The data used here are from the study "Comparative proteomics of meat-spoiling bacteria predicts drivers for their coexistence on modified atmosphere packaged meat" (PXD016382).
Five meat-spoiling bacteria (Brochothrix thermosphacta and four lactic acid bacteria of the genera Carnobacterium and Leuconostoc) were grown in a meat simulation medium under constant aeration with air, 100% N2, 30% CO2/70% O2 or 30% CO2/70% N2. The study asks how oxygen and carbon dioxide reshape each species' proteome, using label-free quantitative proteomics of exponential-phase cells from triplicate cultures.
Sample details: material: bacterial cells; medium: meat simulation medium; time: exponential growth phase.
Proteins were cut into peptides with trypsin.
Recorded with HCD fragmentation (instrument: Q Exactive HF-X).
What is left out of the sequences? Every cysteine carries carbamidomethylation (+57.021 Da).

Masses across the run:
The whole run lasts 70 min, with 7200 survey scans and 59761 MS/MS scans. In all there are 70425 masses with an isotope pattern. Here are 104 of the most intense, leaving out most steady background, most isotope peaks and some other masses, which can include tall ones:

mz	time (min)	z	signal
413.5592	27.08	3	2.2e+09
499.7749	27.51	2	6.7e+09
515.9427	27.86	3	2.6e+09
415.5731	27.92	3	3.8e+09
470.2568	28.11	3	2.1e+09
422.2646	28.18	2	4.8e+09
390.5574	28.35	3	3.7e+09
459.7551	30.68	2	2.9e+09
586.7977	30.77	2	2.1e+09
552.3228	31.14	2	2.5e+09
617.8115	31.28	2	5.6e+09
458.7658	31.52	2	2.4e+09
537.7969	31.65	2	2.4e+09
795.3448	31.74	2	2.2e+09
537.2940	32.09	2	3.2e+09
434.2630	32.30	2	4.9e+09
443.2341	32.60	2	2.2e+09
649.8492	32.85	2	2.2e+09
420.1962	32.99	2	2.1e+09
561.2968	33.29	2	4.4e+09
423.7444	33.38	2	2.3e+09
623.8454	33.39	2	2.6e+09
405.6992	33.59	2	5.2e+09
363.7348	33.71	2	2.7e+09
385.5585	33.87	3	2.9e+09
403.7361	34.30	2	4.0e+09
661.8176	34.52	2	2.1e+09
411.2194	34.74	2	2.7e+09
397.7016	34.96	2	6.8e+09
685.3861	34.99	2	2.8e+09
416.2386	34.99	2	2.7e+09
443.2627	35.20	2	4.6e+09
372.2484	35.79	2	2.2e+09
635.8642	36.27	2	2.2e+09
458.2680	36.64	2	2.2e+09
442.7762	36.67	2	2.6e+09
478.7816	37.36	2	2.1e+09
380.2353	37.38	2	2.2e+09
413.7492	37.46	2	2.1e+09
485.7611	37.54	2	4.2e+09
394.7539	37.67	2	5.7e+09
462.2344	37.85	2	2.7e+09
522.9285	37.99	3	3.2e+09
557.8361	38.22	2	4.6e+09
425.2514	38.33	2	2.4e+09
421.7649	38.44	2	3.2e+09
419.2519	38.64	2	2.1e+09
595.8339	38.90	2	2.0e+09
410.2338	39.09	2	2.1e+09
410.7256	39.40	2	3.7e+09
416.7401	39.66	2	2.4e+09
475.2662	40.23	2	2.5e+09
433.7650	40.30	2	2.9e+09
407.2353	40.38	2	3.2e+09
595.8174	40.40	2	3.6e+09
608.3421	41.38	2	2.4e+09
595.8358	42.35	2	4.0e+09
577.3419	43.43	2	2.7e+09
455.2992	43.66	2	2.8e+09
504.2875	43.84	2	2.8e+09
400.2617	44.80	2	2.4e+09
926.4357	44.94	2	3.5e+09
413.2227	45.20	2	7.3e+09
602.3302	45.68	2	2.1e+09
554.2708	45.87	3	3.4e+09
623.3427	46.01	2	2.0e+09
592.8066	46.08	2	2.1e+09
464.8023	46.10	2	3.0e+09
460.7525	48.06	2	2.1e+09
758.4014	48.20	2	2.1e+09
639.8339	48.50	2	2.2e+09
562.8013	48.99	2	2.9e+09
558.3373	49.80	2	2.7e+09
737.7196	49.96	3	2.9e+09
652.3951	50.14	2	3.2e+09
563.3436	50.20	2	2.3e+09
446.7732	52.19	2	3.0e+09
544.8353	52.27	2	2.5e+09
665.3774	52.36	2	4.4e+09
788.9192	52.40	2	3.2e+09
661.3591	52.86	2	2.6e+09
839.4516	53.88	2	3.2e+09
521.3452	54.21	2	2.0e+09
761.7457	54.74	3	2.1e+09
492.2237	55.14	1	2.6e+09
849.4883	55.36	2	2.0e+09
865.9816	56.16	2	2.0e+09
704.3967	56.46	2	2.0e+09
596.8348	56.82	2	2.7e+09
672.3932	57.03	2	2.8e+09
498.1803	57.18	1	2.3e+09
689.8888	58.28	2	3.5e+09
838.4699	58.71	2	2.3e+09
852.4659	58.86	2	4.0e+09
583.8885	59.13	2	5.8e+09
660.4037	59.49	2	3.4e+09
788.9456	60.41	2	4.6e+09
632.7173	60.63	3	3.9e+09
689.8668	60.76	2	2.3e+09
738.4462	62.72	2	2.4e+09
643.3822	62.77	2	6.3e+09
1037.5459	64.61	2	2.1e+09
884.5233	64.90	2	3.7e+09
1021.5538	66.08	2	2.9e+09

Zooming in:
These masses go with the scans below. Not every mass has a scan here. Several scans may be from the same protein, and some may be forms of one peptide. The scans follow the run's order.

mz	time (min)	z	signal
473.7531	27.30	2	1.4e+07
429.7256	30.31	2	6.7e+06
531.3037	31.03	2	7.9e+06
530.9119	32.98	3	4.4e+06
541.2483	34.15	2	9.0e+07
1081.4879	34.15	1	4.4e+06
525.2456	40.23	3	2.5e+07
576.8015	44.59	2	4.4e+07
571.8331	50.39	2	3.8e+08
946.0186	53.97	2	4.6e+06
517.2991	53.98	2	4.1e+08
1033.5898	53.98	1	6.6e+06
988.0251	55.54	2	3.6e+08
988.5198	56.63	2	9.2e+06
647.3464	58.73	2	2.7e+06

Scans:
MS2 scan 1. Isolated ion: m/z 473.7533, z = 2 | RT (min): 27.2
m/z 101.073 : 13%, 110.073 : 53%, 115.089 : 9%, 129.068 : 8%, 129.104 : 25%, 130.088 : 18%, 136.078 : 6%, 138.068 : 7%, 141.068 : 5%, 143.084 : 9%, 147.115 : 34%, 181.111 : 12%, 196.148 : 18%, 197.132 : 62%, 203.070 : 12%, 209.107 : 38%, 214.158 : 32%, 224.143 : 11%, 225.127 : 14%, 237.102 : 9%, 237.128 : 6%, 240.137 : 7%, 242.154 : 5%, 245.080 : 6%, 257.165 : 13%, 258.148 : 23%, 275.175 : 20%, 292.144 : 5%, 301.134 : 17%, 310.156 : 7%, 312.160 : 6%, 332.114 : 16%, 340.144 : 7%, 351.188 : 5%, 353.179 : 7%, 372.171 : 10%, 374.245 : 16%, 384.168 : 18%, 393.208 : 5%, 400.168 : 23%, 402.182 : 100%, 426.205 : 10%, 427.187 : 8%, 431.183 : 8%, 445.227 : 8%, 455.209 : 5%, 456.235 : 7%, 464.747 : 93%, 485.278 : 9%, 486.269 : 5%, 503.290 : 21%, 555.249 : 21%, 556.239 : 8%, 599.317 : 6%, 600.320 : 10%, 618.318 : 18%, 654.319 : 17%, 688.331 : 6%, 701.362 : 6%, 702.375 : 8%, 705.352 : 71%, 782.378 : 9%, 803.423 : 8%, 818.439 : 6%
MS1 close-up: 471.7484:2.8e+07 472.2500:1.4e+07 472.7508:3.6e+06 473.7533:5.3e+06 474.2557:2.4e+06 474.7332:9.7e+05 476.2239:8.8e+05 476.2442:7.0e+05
Possible sequences:
  QLSDEVQK, confident
Protein: Ribosome-recycling factor (frr, A0A1D2L3J1)
Peaks accounted for:
m/z 101.073 : 13% a1, 110.073 : 53% none, 115.089 : 9% none, 129.068 : 8% none, 129.104 : 25% y1-18, 130.088 : 18% y1-17, 136.078 : 6% none, 138.068 : 7% none, 141.068 : 5% none, 143.084 : 9% none, 147.115 : 34% y1, 181.111 : 12% none, 196.148 : 18% none, 197.132 : 62% none, 203.070 : 12% internal SD, 209.107 : 38% none, 214.158 : 32% a2, 224.143 : 11% b2-18, 225.127 : 14% b2-17, 237.102 : 9% none, 237.128 : 6% none, 240.137 : 7% none, 242.154 : 5% b2, 245.080 : 6% internal DE, 257.165 : 13% y2-18, 258.148 : 23% y2-17, 275.175 : 20% y2, 292.144 : 5% none, 301.134 : 17% none, 310.156 : 7% none, 312.160 : 6% b3-17, 332.114 : 16% internal SDE, 340.144 : 7% none, 351.188 : 5% none, 353.179 : 7% y6^2, 372.171 : 10% none, 374.245 : 16% y3, 384.168 : 18% none, 393.208 : 5% none, 400.168 : 23% none, 402.182 : 100% none, 426.205 : 10% b4-18, 427.187 : 8% b4-17, 431.183 : 8% internal SDEV, 445.227 : 8% none, 455.209 : 5% none, 456.235 : 7% none, 464.747 : 93% p-18^2, 485.278 : 9% y4-18, 486.269 : 5% none, 503.290 : 21% y4, 555.249 : 21% b5-18, 556.239 : 8% none, 599.317 : 6% none, 600.320 : 10% none, 618.318 : 18% y5, 654.319 : 17% b6-18, 688.331 : 6% y6-17, 701.362 : 6% none, 702.375 : 8% none, 705.352 : 71% y6, 782.378 : 9% b7-18, 803.423 : 8% none, 818.439 : 6% y7

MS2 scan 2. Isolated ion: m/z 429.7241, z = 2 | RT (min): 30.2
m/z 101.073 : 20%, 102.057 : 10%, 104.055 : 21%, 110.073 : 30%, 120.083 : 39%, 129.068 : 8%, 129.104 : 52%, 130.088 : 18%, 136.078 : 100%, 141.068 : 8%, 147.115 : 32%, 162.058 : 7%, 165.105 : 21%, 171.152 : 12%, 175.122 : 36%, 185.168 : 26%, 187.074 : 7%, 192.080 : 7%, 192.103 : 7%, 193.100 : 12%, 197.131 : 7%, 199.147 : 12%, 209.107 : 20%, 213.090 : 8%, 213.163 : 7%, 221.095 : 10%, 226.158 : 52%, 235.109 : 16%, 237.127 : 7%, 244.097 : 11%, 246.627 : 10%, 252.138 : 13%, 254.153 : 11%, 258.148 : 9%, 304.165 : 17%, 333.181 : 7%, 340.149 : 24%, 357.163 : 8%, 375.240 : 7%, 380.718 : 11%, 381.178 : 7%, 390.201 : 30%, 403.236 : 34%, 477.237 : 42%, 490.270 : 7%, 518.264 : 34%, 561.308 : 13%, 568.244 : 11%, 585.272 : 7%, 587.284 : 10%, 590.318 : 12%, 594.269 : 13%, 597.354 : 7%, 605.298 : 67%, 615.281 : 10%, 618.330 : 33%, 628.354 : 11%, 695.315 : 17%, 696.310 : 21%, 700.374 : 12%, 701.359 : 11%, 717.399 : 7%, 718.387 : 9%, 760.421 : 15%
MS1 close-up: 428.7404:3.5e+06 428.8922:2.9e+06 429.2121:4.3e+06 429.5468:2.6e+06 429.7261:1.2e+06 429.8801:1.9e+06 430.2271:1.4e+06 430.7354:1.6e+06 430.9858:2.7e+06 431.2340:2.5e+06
Possible sequences:
  GT[Dehydrated]LSDVER, fairly confident
Protein: Ribosome-recycling factor (frr, A0A1D2L3J1)
Peaks accounted for:
m/z 101.073 : 20% none, 102.057 : 10% immonium E, 104.055 : 21% none, 110.073 : 30% none, 120.083 : 39% none, 129.068 : 8% none, 129.104 : 52% none, 130.088 : 18% none, 136.078 : 100% none, 141.068 : 8% b2, 147.115 : 32% none, 162.058 : 7% none, 165.105 : 21% none, 171.152 : 12% none, 175.122 : 36% y1, 185.168 : 26% none, 187.074 : 7% none, 192.080 : 7% none, 192.103 : 7% none, 193.100 : 12% none, 197.131 : 7% none, 199.147 : 12% none, 209.107 : 20% none, 213.090 : 8% none, 213.163 : 7% none, 221.095 : 10% none, 226.158 : 52% a3, 235.109 : 16% none, 237.127 : 7% none, 244.097 : 11% none, 246.627 : 10% none, 252.138 : 13% none, 254.153 : 11% b3, 258.148 : 9% none, 304.165 : 17% y2, 333.181 : 7% none, 340.149 : 24% none, 357.163 : 8% none, 375.240 : 7% none, 380.718 : 11% none, 381.178 : 7% none, 390.201 : 30% none, 403.236 : 34% y3, 477.237 : 42% none, 490.270 : 7% none, 518.264 : 34% y4, 561.308 : 13% none, 568.244 : 11% none, 585.272 : 7% none, 587.284 : 10% y5-18, 590.318 : 12% none, 594.269 : 13% none, 597.354 : 7% none, 605.298 : 67% y5, 615.281 : 10% none, 618.330 : 33% none, 628.354 : 11% none, 695.315 : 17% none, 696.310 : 21% none, 700.374 : 12% y6-18, 701.359 : 11% y6-17, 717.399 : 7% none, 718.387 : 9% y6, 760.421 : 15% none

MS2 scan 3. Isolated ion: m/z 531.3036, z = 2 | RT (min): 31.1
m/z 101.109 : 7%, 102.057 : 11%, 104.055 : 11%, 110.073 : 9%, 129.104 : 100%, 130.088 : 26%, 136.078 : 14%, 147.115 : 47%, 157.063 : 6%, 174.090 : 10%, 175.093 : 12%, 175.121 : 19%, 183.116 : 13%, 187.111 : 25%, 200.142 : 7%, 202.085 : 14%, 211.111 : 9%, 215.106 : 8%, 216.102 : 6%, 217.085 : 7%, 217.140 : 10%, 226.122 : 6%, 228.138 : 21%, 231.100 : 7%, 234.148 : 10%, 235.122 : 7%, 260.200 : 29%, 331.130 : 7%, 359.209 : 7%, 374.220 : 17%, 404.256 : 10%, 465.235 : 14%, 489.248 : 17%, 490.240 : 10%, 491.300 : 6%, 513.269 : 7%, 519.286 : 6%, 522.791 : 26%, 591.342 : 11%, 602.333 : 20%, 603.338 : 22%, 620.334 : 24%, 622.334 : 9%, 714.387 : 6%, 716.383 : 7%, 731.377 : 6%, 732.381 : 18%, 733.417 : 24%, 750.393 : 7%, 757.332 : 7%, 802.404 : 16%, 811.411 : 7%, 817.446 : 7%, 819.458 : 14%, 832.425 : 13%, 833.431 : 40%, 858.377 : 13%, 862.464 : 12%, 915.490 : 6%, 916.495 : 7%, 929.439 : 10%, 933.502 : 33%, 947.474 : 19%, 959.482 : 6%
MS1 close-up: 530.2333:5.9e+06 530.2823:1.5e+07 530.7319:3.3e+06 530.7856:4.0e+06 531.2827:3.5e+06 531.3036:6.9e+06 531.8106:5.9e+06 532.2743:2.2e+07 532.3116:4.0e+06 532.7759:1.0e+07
Possible sequences:
  KNDLTTEIK, confident
Protein: ROK family protein (CNY62_04645, A0A291KEU7)
Peaks accounted for:
m/z 101.109 : 7% a1, 102.057 : 11% immonium E, 104.055 : 11% none, 110.073 : 9% none, 129.104 : 100% y1-18, 130.088 : 26% y1-17, 136.078 : 14% none, 147.115 : 47% y1, 157.063 : 6% none, 174.090 : 10% none, 175.093 : 12% none, 175.121 : 19% none, 183.116 : 13% none, 187.111 : 25% none, 200.142 : 7% none, 202.085 : 14% none, 211.111 : 9% none, 215.106 : 8% none, 216.102 : 6% none, 217.085 : 7% none, 217.140 : 10% none, 226.122 : 6% b2-17, 228.138 : 21% none, 231.100 : 7% none, 234.148 : 10% none, 235.122 : 7% none, 260.200 : 29% y2, 331.130 : 7% none, 359.209 : 7% none, 374.220 : 17% none, 404.256 : 10% none, 465.235 : 14% none, 489.248 : 17% none, 490.240 : 10% none, 491.300 : 6% none, 513.269 : 7% none, 519.286 : 6% none, 522.791 : 26% p-17^2, 591.342 : 11% y5, 602.333 : 20% none, 603.338 : 22% none, 620.334 : 24% none, 622.334 : 9% none, 714.387 : 6% none, 716.383 : 7% none, 731.377 : 6% none, 732.381 : 18% none, 733.417 : 24% none, 750.393 : 7% none, 757.332 : 7% none, 802.404 : 16% b7, 811.411 : 7% none, 817.446 : 7% none, 819.458 : 14% y7, 832.425 : 13% none, 833.431 : 40% none, 858.377 : 13% none, 862.464 : 12% none, 915.490 : 6% b8, 916.495 : 7% none, 929.439 : 10% none, 933.502 : 33% y8, 947.474 : 19% none, 959.482 : 6% none
Another precursor seems to contribute: INTEIDAQR, 2+, precursor 530.28. Ions: y1 175.121, b2 228.138, y3 374.220, y4 489.248, y5 602.333, y6 731.377, y7 832.425

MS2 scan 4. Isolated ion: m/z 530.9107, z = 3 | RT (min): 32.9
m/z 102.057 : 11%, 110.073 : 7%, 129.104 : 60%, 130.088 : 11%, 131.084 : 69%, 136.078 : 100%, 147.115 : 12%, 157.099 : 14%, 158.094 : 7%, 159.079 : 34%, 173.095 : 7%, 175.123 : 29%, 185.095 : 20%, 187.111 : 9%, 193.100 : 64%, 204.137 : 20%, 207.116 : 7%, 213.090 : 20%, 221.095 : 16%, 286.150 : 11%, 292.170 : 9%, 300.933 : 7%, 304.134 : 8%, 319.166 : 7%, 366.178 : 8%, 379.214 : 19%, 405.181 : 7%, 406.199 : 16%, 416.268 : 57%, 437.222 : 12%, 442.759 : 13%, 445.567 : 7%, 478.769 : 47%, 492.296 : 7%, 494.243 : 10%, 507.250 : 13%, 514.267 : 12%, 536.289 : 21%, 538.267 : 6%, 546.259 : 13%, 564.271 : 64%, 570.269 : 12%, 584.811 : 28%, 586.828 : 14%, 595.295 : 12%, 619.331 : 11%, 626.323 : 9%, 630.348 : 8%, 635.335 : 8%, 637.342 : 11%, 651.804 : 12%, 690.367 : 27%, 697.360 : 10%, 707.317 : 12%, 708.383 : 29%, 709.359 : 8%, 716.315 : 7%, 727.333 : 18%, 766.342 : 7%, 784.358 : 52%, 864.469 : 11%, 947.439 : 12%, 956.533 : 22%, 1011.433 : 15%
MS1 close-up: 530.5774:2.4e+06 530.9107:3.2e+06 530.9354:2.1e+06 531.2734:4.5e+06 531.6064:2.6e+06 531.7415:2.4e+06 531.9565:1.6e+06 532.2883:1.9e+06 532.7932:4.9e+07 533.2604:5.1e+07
Possible sequences:
  SAEYKGPDM[Oxidation]TDFGR selected as M+1, fairly confident
Protein: Thymidylate synthase (thyA, A0A1D2KV23)
Peaks accounted for:
m/z 102.057 : 11% immonium E, 110.073 : 7% none, 129.104 : 60% none, 130.088 : 11% none, 131.084 : 69% a2, 136.078 : 100% immonium Y, 147.115 : 12% none, 157.099 : 14% none, 158.094 : 7% y1-17, 159.079 : 34% b2, 173.095 : 7% none, 175.123 : 29% y1, 185.095 : 20% none, 187.111 : 9% none, 193.100 : 64% none, 204.137 : 20% none, 207.116 : 7% none, 213.090 : 20% none, 221.095 : 16% none, 286.150 : 11% none, 292.170 : 9% none, 300.933 : 7% none, 304.134 : 8% none, 319.166 : 7% none, 366.178 : 8% none, 379.214 : 19% y3, 405.181 : 7% none, 406.199 : 16% none, 416.268 : 57% none, 437.222 : 12% none, 442.759 : 13% none, 445.567 : 7% none, 478.769 : 47% none, 492.296 : 7% none, 494.243 : 10% y4, 507.250 : 13% none, 514.267 : 12% none, 536.289 : 21% none, 538.267 : 6% y10-64^2, 546.259 : 13% none, 564.271 : 64% none, 570.269 : 12% y10^2, 584.811 : 28% none, 586.828 : 14% none, 595.295 : 12% y5, 619.331 : 11% none, 626.323 : 9% none, 630.348 : 8% none, 635.335 : 8% none, 637.342 : 11% none, 651.804 : 12% y11^2, 690.367 : 27% none, 697.360 : 10% none, 707.317 : 12% y12-18^2, 708.383 : 29% none, 709.359 : 8% none, 716.315 : 7% none, 727.333 : 18% none, 766.342 : 7% none, 784.358 : 52% none, 864.469 : 11% none, 947.439 : 12% y9-64, 956.533 : 22% none, 1011.433 : 15% y9

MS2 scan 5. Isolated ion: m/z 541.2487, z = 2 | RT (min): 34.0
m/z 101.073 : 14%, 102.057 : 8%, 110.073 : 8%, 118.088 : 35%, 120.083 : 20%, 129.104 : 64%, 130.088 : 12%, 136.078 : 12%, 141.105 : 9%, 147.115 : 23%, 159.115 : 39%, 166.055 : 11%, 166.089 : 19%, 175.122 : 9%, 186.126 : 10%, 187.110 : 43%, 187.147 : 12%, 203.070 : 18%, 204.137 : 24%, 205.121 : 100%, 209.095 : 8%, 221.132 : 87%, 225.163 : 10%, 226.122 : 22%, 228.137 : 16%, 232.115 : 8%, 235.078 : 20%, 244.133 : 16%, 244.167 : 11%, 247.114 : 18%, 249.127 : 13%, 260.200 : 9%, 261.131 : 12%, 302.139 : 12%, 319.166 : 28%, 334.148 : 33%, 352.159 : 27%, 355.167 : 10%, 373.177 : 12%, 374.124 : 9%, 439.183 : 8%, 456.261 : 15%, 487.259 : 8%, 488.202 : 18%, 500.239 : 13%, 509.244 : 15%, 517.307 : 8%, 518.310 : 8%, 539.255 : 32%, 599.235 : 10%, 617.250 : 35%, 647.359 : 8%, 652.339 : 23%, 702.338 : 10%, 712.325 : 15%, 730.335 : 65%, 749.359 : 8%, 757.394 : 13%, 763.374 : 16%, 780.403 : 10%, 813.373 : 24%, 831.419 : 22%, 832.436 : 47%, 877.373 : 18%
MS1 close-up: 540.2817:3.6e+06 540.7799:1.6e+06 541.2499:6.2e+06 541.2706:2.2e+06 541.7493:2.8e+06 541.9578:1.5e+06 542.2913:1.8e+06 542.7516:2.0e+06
Possible sequences:
  DKEDEIM[Oxidation]SV, confident
Protein: Ribosome-recycling factor (frr, A0A1D2L3J1)
Peaks accounted for:
m/z 101.073 : 14% none, 102.057 : 8% immonium E, 110.073 : 8% none, 118.088 : 35% y1, 120.083 : 20% none, 129.104 : 64% none, 130.088 : 12% none, 136.078 : 12% none, 141.105 : 9% none, 147.115 : 23% none, 159.115 : 39% none, 166.055 : 11% none, 166.089 : 19% none, 175.122 : 9% none, 186.126 : 10% none, 187.110 : 43% y2-18, 187.147 : 12% none, 203.070 : 18% none, 204.137 : 24% none, 205.121 : 100% y2, 209.095 : 8% none, 221.132 : 87% none, 225.163 : 10% none, 226.122 : 22% b2-18, 228.137 : 16% none, 232.115 : 8% none, 235.078 : 20% none, 244.133 : 16% b2, 244.167 : 11% none, 247.114 : 18% none, 249.127 : 13% none, 260.200 : 9% none, 261.131 : 12% none, 302.139 : 12% none, 319.166 : 28% none, 334.148 : 33% y3-18, 352.159 : 27% y3, 355.167 : 10% b3-18, 373.177 : 12% b3, 374.124 : 9% internal EDE, 439.183 : 8% none, 456.261 : 15% none, 487.259 : 8% none, 488.202 : 18% b4, 500.239 : 13% none, 509.244 : 15% p-64^2, 517.307 : 8% none, 518.310 : 8% none, 539.255 : 32% none, 599.235 : 10% b5-18, 617.250 : 35% b5, 647.359 : 8% none, 652.339 : 23% none, 702.338 : 10% a6, 712.325 : 15% b6-18, 730.335 : 65% b6, 749.359 : 8% none, 757.394 : 13% none, 763.374 : 16% none, 780.403 : 10% none, 813.373 : 24% b7-64, 831.419 : 22% none, 832.436 : 47% none, 877.373 : 18% b7

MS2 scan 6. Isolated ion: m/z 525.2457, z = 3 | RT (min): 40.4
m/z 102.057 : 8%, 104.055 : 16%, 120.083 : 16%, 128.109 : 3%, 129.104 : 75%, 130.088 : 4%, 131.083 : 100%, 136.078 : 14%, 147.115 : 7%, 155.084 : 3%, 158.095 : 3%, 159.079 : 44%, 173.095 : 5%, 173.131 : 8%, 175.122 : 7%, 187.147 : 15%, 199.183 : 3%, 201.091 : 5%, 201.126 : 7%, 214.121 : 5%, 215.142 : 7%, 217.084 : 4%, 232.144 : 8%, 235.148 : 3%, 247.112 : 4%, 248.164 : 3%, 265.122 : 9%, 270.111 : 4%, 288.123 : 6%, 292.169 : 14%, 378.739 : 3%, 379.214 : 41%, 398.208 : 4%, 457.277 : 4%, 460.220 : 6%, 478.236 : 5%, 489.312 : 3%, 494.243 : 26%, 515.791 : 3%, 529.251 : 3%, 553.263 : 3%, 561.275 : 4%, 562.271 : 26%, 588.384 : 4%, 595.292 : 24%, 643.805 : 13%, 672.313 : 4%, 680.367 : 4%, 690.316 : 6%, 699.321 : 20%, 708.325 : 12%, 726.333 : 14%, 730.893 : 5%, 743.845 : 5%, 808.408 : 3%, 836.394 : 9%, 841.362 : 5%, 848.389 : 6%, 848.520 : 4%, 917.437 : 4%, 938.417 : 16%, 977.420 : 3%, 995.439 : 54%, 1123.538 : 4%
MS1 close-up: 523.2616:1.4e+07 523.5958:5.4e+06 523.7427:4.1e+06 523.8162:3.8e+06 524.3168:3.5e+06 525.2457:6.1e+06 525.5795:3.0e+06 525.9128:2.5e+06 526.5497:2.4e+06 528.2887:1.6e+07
Possible sequences:
  SAEYKGPDMTDFGR, confident
Protein: Thymidylate synthase (thyA, A0A1D2KV23)
Peaks accounted for:
m/z 102.057 : 8% immonium E, 104.055 : 16% immonium M, 120.083 : 16% immonium F, 128.109 : 3% none, 129.104 : 75% none, 130.088 : 4% none, 131.083 : 100% a2, 136.078 : 14% immonium Y, 147.115 : 7% none, 155.084 : 3% internal GP, 158.095 : 3% y1-17, 159.079 : 44% b2, 173.095 : 5% internal AE-28, 173.131 : 8% none, 175.122 : 7% y1, 187.147 : 15% none, 199.183 : 3% none, 201.091 : 5% internal AE, 201.126 : 7% none, 214.121 : 5% none, 215.142 : 7% none, 217.084 : 4% internal TD, 232.144 : 8% y2, 235.148 : 3% none, 247.112 : 4% none, 248.164 : 3% none, 265.122 : 9% none, 270.111 : 4% b3-18, 288.123 : 6% b3, 292.169 : 14% internal YK, 378.739 : 3% none, 379.214 : 41% y3, 398.208 : 4% internal KGPD, 457.277 : 4% none, 460.220 : 6% none, 478.236 : 5% internal EYKG, 489.312 : 3% none, 494.243 : 26% y4, 515.791 : 3% none, 529.251 : 3% none, 553.263 : 3% y10-18^2, 561.275 : 4% b5-18, 562.271 : 26% y10^2, 588.384 : 4% none, 595.292 : 24% y5, 643.805 : 13% y11^2, 672.313 : 4% none, 680.367 : 4% none, 690.316 : 6% none, 699.321 : 20% y12-18^2, 708.325 : 12% y12^2, 726.333 : 14% y6, 730.893 : 5% none, 743.845 : 5% y13^2, 808.408 : 3% none, 836.394 : 9% none, 841.362 : 5% y7, 848.389 : 6% b8, 848.520 : 4% none, 917.437 : 4% none, 938.417 : 16% y8, 977.420 : 3% y9-18, 995.439 : 54% y9, 1123.538 : 4% y10

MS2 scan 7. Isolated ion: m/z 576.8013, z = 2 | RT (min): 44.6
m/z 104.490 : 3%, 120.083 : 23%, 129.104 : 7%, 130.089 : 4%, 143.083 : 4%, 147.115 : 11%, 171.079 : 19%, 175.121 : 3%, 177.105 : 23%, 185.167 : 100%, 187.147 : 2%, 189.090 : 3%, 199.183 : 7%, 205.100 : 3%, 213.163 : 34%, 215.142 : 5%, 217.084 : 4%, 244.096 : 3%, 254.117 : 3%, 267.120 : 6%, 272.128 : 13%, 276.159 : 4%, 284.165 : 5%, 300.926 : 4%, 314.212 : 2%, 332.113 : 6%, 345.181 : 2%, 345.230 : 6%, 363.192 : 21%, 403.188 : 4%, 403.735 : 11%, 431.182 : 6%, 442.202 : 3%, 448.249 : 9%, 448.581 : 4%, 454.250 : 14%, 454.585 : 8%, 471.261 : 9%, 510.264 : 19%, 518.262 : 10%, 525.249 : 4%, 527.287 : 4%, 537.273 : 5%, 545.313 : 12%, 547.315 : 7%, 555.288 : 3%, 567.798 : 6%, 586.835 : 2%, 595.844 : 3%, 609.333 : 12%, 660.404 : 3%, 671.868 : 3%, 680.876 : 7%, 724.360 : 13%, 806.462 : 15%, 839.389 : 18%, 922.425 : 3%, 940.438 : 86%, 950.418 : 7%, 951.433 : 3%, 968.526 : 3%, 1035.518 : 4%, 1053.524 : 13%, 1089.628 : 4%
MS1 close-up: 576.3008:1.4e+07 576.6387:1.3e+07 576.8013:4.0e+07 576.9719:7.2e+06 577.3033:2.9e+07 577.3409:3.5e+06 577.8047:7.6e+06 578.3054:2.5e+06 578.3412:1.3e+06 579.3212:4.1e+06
Possible sequences:
  VLTDDVFSEK, confident
Protein: Thymidylate synthase (thyA, A0A1D2KV23)
Peaks accounted for:
m/z 104.490 : 3% none, 120.083 : 23% immonium F, 129.104 : 7% y1-18, 130.089 : 4% y1-17, 143.083 : 4% none, 147.115 : 11% y1, 171.079 : 19% none, 175.121 : 3% none, 177.105 : 23% none, 185.167 : 100% a2, 187.147 : 2% internal LT-28, 189.090 : 3% internal TD-28, 199.183 : 7% none, 205.100 : 3% none, 213.163 : 34% b2, 215.142 : 5% internal LT, 217.084 : 4% internal TD, 244.096 : 3% none, 254.117 : 3% none, 267.120 : 6% none, 272.128 : 13% none, 276.159 : 4% y2, 284.165 : 5% none, 300.926 : 4% none, 314.212 : 2% b3, 332.113 : 6% internal TDD, 345.181 : 2% y3-18, 345.230 : 6% none, 363.192 : 21% y3, 403.188 : 4% none, 403.735 : 11% none, 431.182 : 6% internal TDDV, 442.202 : 3% none, 448.249 : 9% none, 448.581 : 4% none, 454.250 : 14% none, 454.585 : 8% none, 471.261 : 9% none, 510.264 : 19% y4, 518.262 : 10% y9-18^2, 525.249 : 4% none, 527.287 : 4% none, 537.273 : 5% none, 545.313 : 12% none, 547.315 : 7% none, 555.288 : 3% none, 567.798 : 6% p-18^2, 586.835 : 2% none, 595.844 : 3% none, 609.333 : 12% y5, 660.404 : 3% none, 671.868 : 3% none, 680.876 : 7% none, 724.360 : 13% y6, 806.462 : 15% none, 839.389 : 18% y7, 922.425 : 3% y8-18, 940.438 : 86% y8, 950.418 : 7% none, 951.433 : 3% none, 968.526 : 3% none, 1035.518 : 4% y9-18, 1053.524 : 13% y9, 1089.628 : 4% none

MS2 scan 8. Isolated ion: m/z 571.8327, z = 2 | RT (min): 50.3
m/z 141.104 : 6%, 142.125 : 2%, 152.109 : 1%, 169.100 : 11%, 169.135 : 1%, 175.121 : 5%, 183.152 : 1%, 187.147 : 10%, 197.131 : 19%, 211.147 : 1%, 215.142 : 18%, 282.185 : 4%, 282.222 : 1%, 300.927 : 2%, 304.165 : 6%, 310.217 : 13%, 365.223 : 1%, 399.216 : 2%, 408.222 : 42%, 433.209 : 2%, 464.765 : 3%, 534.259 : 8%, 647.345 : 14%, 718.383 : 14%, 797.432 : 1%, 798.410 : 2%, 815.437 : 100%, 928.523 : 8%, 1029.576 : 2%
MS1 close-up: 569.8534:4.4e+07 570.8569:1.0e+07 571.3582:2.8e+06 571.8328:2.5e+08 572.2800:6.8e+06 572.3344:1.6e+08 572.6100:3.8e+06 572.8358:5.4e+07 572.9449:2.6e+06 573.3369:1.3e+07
Possible sequences:
  LTIPALTEER, confident
Protein: Ribosome-recycling factor (frr, A0A1D2L3J1)
Peaks accounted for:
m/z 141.104 : 6% internal PA-28, 142.125 : 2% none, 152.109 : 1% none, 169.100 : 11% internal PA, 169.135 : 1% none, 175.121 : 5% y1, 183.152 : 1% internal IP-28, 187.147 : 10% a2, 197.131 : 19% b2-18, 211.147 : 1% internal IP, 215.142 : 18% b2, 282.185 : 4% internal IPA, 282.222 : 1% none, 300.927 : 2% none, 304.165 : 6% y2, 310.217 : 13% b3-18, 365.223 : 1% none, 399.216 : 2% y7-18^2, 408.222 : 42% y7^2, 433.209 : 2% y3, 464.765 : 3% y8^2, 534.259 : 8% y4, 647.345 : 14% y5, 718.383 : 14% y6, 797.432 : 1% y7-18, 798.410 : 2% y7-17, 815.437 : 100% y7, 928.523 : 8% y8, 1029.576 : 2% y9

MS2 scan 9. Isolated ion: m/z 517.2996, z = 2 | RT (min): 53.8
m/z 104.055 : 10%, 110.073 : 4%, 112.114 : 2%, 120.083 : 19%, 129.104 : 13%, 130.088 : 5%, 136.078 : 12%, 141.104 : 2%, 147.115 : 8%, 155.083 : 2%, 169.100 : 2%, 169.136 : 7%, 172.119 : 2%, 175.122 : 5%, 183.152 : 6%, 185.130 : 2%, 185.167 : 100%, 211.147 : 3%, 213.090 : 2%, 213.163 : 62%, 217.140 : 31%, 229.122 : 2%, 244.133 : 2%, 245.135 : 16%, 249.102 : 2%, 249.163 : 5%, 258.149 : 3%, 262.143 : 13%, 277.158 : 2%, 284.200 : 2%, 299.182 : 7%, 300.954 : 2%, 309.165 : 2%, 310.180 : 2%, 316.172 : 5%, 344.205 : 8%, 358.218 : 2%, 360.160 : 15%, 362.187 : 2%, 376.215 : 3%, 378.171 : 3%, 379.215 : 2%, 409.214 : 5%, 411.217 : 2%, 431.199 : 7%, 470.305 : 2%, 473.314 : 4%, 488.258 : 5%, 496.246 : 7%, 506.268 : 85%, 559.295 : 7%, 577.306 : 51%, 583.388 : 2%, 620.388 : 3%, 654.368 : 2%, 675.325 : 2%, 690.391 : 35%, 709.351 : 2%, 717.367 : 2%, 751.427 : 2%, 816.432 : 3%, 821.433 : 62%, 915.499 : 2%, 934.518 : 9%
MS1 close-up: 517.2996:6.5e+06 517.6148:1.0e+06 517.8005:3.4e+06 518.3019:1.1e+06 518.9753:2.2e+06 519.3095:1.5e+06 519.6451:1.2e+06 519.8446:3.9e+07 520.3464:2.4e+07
Possible sequences:
  VLMIAPFDK, confident
Protein: Ribosome-recycling factor (frr, A0A1D2L3J1)
Peaks accounted for:
m/z 104.055 : 10% immonium M, 110.073 : 4% none, 112.114 : 2% none, 120.083 : 19% immonium F, 129.104 : 13% y1-18, 130.088 : 5% y1-17, 136.078 : 12% none, 141.104 : 2% internal AP-28, 147.115 : 8% y1, 155.083 : 2% none, 169.100 : 2% internal AP, 169.136 : 7% none, 172.119 : 2% none, 175.122 : 5% none, 183.152 : 6% none, 185.130 : 2% internal IA, 185.167 : 100% a2, 211.147 : 3% none, 213.090 : 2% none, 213.163 : 62% b2, 217.140 : 31% internal LM-28, 229.122 : 2% none, 244.133 : 2% y2-18, 245.135 : 16% internal LM, 249.102 : 2% none, 249.163 : 5% none, 258.149 : 3% none, 262.143 : 13% y2, 277.158 : 2% none, 284.200 : 2% none, 299.182 : 7% none, 300.954 : 2% none, 309.165 : 2% none, 310.180 : 2% none, 316.172 : 5% internal MIA, 344.205 : 8% b3, 358.218 : 2% internal LMI, 360.160 : 15% internal PFD, 362.187 : 2% none, 376.215 : 3% none, 378.171 : 3% none, 379.215 : 2% none, 409.214 : 5% y3, 411.217 : 2% y7^2, 431.199 : 7% internal APFD, 470.305 : 2% none, 473.314 : 4% none, 488.258 : 5% y4-18, 496.246 : 7% none, 506.268 : 85% y4, 559.295 : 7% y5-18, 577.306 : 51% y5, 583.388 : 2% none, 620.388 : 3% none, 654.368 : 2% none, 675.325 : 2% none, 690.391 : 35% y6, 709.351 : 2% none, 717.367 : 2% none, 751.427 : 2% none, 816.432 : 3% none, 821.433 : 62% y7, 915.499 : 2% none, 934.518 : 9% y8

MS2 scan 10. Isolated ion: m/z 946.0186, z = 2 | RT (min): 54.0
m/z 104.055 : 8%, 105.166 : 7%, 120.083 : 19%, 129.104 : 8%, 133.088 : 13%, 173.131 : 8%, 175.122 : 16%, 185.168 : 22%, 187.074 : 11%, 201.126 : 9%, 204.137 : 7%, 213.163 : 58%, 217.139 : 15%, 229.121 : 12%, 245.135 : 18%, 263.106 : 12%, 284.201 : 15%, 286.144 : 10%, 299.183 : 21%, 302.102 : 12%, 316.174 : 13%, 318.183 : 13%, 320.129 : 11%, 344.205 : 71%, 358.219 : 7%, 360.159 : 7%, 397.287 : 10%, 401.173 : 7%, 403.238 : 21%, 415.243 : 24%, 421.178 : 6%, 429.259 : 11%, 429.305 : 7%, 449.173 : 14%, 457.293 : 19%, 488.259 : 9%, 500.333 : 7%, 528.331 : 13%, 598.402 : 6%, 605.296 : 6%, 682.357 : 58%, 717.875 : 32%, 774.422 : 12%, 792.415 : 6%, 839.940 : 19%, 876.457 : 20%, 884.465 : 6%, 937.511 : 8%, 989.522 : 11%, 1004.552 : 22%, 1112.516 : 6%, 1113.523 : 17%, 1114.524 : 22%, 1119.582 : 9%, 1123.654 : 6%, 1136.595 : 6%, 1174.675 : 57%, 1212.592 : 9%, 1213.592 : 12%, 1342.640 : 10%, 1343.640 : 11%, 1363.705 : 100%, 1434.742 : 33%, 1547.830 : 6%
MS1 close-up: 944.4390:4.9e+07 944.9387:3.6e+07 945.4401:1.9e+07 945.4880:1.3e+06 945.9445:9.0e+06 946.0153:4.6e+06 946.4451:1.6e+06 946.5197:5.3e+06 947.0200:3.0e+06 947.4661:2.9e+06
Against scan 9, this peptide measures about 857.44 Da heavier. Recurring here: that scan's b2 and b3. Shifted by that mass: scan 9's y1 to 1004.552 (y9 here), y2 to 1119.582 (y10 here), y4 to 1363.705 (y12 here), y5 to 1434.742 (y13 here), y6 to 1547.830 (y14 here).
Possible sequences:
  VLMIAPFDKGTLSDVER, confident
Protein: Ribosome-recycling factor (frr, A0A1D2L3J1)
Peaks accounted for:
m/z 104.055 : 8% immonium M, 105.166 : 7% none, 120.083 : 19% immonium F, 129.104 : 8% none, 133.088 : 13% none, 173.131 : 8% internal LS-28, 175.122 : 16% y1, 185.168 : 22% a2, 187.074 : 11% none, 201.126 : 9% internal LS, 204.137 : 7% none, 213.163 : 58% b2, 217.139 : 15% internal LM-28, 229.121 : 12% internal VE, 245.135 : 18% internal LM, 263.106 : 12% internal FD, 284.201 : 15% none, 286.144 : 10% none, 299.183 : 21% none, 302.102 : 12% none, 316.174 : 13% internal MIA, 318.183 : 13% none, 320.129 : 11% none, 344.205 : 71% b3, 358.219 : 7% internal LMI, 360.159 : 7% internal PFD, 397.287 : 10% none, 401.173 : 7% none, 403.238 : 21% y3, 415.243 : 24% none, 421.178 : 6% none, 429.259 : 11% internal LMIA, 429.305 : 7% none, 449.173 : 14% none, 457.293 : 19% b4, 488.259 : 9% internal PFDK, 500.333 : 7% a5, 528.331 : 13% b5, 598.402 : 6% none, 605.296 : 6% y5, 682.357 : 58% y12^2, 717.875 : 32% y13^2, 774.422 : 12% y14^2, 792.415 : 6% none, 839.940 : 19% y15^2, 876.457 : 20% y8, 884.465 : 6% none, 937.511 : 8% p-17^2, 989.522 : 11% none, 1004.552 : 22% y9, 1112.516 : 6% none, 1113.523 : 17% none, 1114.524 : 22% none, 1119.582 : 9% y10, 1123.654 : 6% none, 1136.595 : 6% none, 1174.675 : 57% none, 1212.592 : 9% none, 1213.592 : 12% none, 1342.640 : 10% none, 1343.640 : 11% none, 1363.705 : 100% y12, 1434.742 : 33% y13, 1547.830 : 6% y14

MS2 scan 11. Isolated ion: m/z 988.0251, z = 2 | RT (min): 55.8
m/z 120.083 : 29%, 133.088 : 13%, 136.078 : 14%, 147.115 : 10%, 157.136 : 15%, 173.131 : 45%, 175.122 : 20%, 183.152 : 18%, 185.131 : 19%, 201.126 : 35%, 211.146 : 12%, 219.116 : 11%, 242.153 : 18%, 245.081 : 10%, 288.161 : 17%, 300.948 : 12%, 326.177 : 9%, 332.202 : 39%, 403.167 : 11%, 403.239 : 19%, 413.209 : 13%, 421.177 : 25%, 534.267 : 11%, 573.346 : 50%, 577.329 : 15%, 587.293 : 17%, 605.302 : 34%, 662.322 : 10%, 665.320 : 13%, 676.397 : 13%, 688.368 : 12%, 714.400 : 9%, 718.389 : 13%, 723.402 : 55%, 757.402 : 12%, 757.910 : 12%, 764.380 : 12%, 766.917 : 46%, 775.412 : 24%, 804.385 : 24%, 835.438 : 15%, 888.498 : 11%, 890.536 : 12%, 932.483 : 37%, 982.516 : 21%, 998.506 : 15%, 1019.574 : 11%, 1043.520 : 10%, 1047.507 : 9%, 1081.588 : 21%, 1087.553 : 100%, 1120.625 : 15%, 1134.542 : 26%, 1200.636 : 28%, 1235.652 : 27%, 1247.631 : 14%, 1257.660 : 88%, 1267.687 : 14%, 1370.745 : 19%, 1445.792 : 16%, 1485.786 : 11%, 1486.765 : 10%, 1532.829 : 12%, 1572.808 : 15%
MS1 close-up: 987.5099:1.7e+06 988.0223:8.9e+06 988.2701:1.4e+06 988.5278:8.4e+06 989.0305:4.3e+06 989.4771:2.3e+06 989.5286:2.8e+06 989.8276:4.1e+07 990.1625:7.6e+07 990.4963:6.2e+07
Possible sequences:
  AIFASDLGLTPSNDGEVIR, confident
Protein: Ribosome-recycling factor (frr, A0A1D2L3J1)
Peaks accounted for:
m/z 120.083 : 29% immonium F, 133.088 : 13% none, 136.078 : 14% none, 147.115 : 10% none, 157.136 : 15% a2, 173.131 : 45% none, 175.122 : 20% y1, 183.152 : 18% none, 185.131 : 19% b2, 201.126 : 35% none, 211.146 : 12% none, 219.116 : 11% internal FA, 242.153 : 18% none, 245.081 : 10% none, 288.161 : 17% none, 300.948 : 12% none, 326.177 : 9% none, 332.202 : 39% b3, 403.167 : 11% none, 403.239 : 19% b4, 413.209 : 13% none, 421.177 : 25% internal FASD, 534.267 : 11% none, 573.346 : 50% y5, 577.329 : 15% none, 587.293 : 17% b6-18, 605.302 : 34% b6, 662.322 : 10% none, 665.320 : 13% none, 676.397 : 13% none, 688.368 : 12% y6, 714.400 : 9% none, 718.389 : 13% b7, 723.402 : 55% none, 757.402 : 12% b8-18, 757.910 : 12% none, 764.380 : 12% none, 766.917 : 46% none, 775.412 : 24% b8, 804.385 : 24% none, 835.438 : 15% none, 888.498 : 11% b9, 890.536 : 12% none, 932.483 : 37% none, 982.516 : 21% none, 998.506 : 15% none, 1019.574 : 11% none, 1043.520 : 10% none, 1047.507 : 9% none, 1081.588 : 21% none, 1087.553 : 100% y10, 1120.625 : 15% none, 1134.542 : 26% none, 1200.636 : 28% y11, 1235.652 : 27% none, 1247.631 : 14% none, 1257.660 : 88% y12, 1267.687 : 14% none, 1370.745 : 19% y13, 1445.792 : 16% none, 1485.786 : 11% y14, 1486.765 : 10% none, 1532.829 : 12% none, 1572.808 : 15% y15

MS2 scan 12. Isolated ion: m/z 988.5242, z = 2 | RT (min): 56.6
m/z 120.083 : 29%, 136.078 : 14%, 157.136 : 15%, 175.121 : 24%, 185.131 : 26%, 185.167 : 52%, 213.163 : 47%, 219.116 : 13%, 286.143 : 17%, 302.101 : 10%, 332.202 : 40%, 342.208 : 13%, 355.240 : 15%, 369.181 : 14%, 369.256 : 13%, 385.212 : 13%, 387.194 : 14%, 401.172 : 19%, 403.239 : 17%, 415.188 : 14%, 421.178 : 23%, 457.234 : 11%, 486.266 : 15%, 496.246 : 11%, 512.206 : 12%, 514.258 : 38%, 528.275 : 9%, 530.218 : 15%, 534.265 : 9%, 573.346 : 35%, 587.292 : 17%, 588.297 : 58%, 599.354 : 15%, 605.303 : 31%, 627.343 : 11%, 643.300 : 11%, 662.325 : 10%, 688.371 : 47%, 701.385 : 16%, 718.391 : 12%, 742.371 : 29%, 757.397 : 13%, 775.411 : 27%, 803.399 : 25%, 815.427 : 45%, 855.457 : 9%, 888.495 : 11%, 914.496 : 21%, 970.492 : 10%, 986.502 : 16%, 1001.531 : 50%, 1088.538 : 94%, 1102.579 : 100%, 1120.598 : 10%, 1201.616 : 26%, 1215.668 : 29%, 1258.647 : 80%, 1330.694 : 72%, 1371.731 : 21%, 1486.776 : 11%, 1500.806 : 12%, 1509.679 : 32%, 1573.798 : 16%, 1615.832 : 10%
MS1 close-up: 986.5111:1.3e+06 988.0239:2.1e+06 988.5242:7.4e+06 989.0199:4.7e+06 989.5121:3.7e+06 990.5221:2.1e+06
Against scan 11, this peptide measures about 1.00 Da heavier. Shared peaks include scan 11's b4, b6, b7, b8, b9, y1, y5 and y6. Moved by the same mass: that scan's y10 to 1088.538, y11 to 1201.616, y12 to 1258.647, y13 to 1371.731, y15 to 1573.798.
Possible sequences:
  AIFASDLGLTPSN[Deamidated]DGEVIR, fairly confident
Protein: Ribosome-recycling factor (frr, A0A1D2L3J1)
Peaks accounted for:
m/z 120.083 : 29% immonium F, 136.078 : 14% none, 157.136 : 15% a2, 175.121 : 24% y1, 185.131 : 26% b2, 185.167 : 52% none, 213.163 : 47% none, 219.116 : 13% none, 286.143 : 17% internal DLG, 302.101 : 10% internal DGE, 332.202 : 40% b3, 342.208 : 13% internal EVI, 355.240 : 15% none, 369.181 : 14% none, 369.256 : 13% none, 385.212 : 13% none, 387.194 : 14% internal ASDL, 401.172 : 19% internal TPSN[Deamidated], 403.239 : 17% b4, 415.188 : 14% none, 421.178 : 23% internal FASD, 457.234 : 11% none, 486.266 : 15% none, 496.246 : 11% none, 512.206 : 12% none, 514.258 : 38% none, 528.275 : 9% none, 530.218 : 15% none, 534.265 : 9% none, 573.346 : 35% y5, 587.292 : 17% b6-18, 588.297 : 58% none, 599.354 : 15% none, 605.303 : 31% b6, 627.343 : 11% none, 643.300 : 11% none, 662.325 : 10% none, 688.371 : 47% y6, 701.385 : 16% none, 718.391 : 12% b7, 742.371 : 29% none, 757.397 : 13% b8-18, 775.411 : 27% b8, 803.399 : 25% y7, 815.427 : 45% none, 855.457 : 9% none, 888.495 : 11% b9, 914.496 : 21% none, 970.492 : 10% none, 986.502 : 16% none, 1001.531 : 50% none, 1088.538 : 94% y10, 1102.579 : 100% none, 1120.598 : 10% none, 1201.616 : 26% y11, 1215.668 : 29% none, 1258.647 : 80% y12, 1330.694 : 72% none, 1371.731 : 21% y13, 1486.776 : 11% none, 1500.806 : 12% none, 1509.679 : 32% none, 1573.798 : 16% y15, 1615.832 : 10% none

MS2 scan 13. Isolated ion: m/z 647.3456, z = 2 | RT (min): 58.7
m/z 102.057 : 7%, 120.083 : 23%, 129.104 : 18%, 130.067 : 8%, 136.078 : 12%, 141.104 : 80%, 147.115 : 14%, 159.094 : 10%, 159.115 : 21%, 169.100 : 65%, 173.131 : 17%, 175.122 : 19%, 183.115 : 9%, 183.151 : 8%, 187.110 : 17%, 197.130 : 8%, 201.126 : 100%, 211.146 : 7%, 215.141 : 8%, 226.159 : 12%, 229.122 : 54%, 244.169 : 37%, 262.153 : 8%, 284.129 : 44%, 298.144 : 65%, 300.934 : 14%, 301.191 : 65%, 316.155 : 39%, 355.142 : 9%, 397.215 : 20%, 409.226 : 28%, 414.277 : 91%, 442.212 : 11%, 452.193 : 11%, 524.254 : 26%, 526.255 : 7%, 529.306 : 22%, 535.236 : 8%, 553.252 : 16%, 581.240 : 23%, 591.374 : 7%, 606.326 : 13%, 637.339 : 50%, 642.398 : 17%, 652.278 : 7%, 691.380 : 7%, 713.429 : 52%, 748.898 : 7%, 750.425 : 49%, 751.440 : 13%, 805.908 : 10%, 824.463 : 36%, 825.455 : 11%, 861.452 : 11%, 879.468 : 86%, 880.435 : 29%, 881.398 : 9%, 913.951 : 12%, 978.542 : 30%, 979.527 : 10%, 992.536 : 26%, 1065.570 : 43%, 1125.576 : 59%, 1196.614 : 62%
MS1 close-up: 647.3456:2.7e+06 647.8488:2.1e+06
Possible sequences:
  DLSVEIIDFSR, confident
Protein: GHKL domain-containing protein (CNY62_09155, A0A1D2LXI3)
Peaks accounted for:
m/z 102.057 : 7% immonium E, 120.083 : 23% immonium F, 129.104 : 18% none, 130.067 : 8% none, 136.078 : 12% none, 141.104 : 80% none, 147.115 : 14% none, 159.094 : 10% none, 159.115 : 21% none, 169.100 : 65% none, 173.131 : 17% none, 175.122 : 19% y1, 183.115 : 9% none, 183.151 : 8% none, 187.110 : 17% none, 197.130 : 8% none, 201.126 : 100% a2, 211.146 : 7% none, 215.141 : 8% none, 226.159 : 12% none, 229.122 : 54% b2, 244.169 : 37% none, 262.153 : 8% y2, 284.129 : 44% none, 298.144 : 65% b3-18, 300.934 : 14% none, 301.191 : 65% none, 316.155 : 39% b3, 355.142 : 9% none, 397.215 : 20% b4-18, 409.226 : 28% y3, 414.277 : 91% none, 442.212 : 11% none, 452.193 : 11% none, 524.254 : 26% y4, 526.255 : 7% b5-18, 529.306 : 22% none, 535.236 : 8% none, 553.252 : 16% none, 581.240 : 23% none, 591.374 : 7% none, 606.326 : 13% none, 637.339 : 50% y5, 642.398 : 17% none, 652.278 : 7% none, 691.380 : 7% none, 713.429 : 52% none, 748.898 : 7% none, 750.425 : 49% y6, 751.440 : 13% none, 805.908 : 10% none, 824.463 : 36% none, 825.455 : 11% none, 861.452 : 11% y7-18, 879.468 : 86% y7, 880.435 : 29% none, 881.398 : 9% none, 913.951 : 12% none, 978.542 : 30% y8, 979.527 : 10% none, 992.536 : 26% none, 1065.570 : 43% y9, 1125.576 : 59% none, 1196.614 : 62% none

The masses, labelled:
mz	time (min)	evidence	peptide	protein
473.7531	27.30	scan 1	QLSDEVQK	frr
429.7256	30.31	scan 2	GT[Dehydrated]LSDVER	frr
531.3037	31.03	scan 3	KNDLTTEIK	ROK family protein (A0A291KEU7)
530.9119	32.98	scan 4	SAEYKGPDM[Oxidation]TDFGR selected as M+1	thyA
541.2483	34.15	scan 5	DKEDEIM[Oxidation]SV	frr
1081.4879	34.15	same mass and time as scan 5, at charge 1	DKEDEIM[Oxidation]SV	frr
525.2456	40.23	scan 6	SAEYKGPDMTDFGR	thyA
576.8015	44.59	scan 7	VLTDDVFSEK	thyA
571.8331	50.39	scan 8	LTIPALTEER	frr
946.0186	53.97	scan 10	VLMIAPFDKGTLSDVER	frr
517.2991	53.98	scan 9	VLMIAPFDK	frr
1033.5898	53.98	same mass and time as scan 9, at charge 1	VLMIAPFDK	frr
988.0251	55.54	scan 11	AIFASDLGLTPSNDGEVIR	frr
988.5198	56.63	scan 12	AIFASDLGLTPSN[Deamidated]DGEVIR	frr
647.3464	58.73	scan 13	DLSVEIIDFSR	GHKL domain-containing protein (A0A1D2LXI3)

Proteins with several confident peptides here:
- Scans 1, 2, 5, 8, 9, 10, 11 and 12: 7 peptides of Ribosome-recycling factor (frr, A0A1D2L3J1). These scans cover residues 64-109, 155-162 and 177-185 of its 185 residues.
- Scans 4, 6 and 7: 2 peptides of Thymidylate synthase (thyA, A0A1D2KV23). These scans cover residues 96-109 and 132-141 of its 319 residues.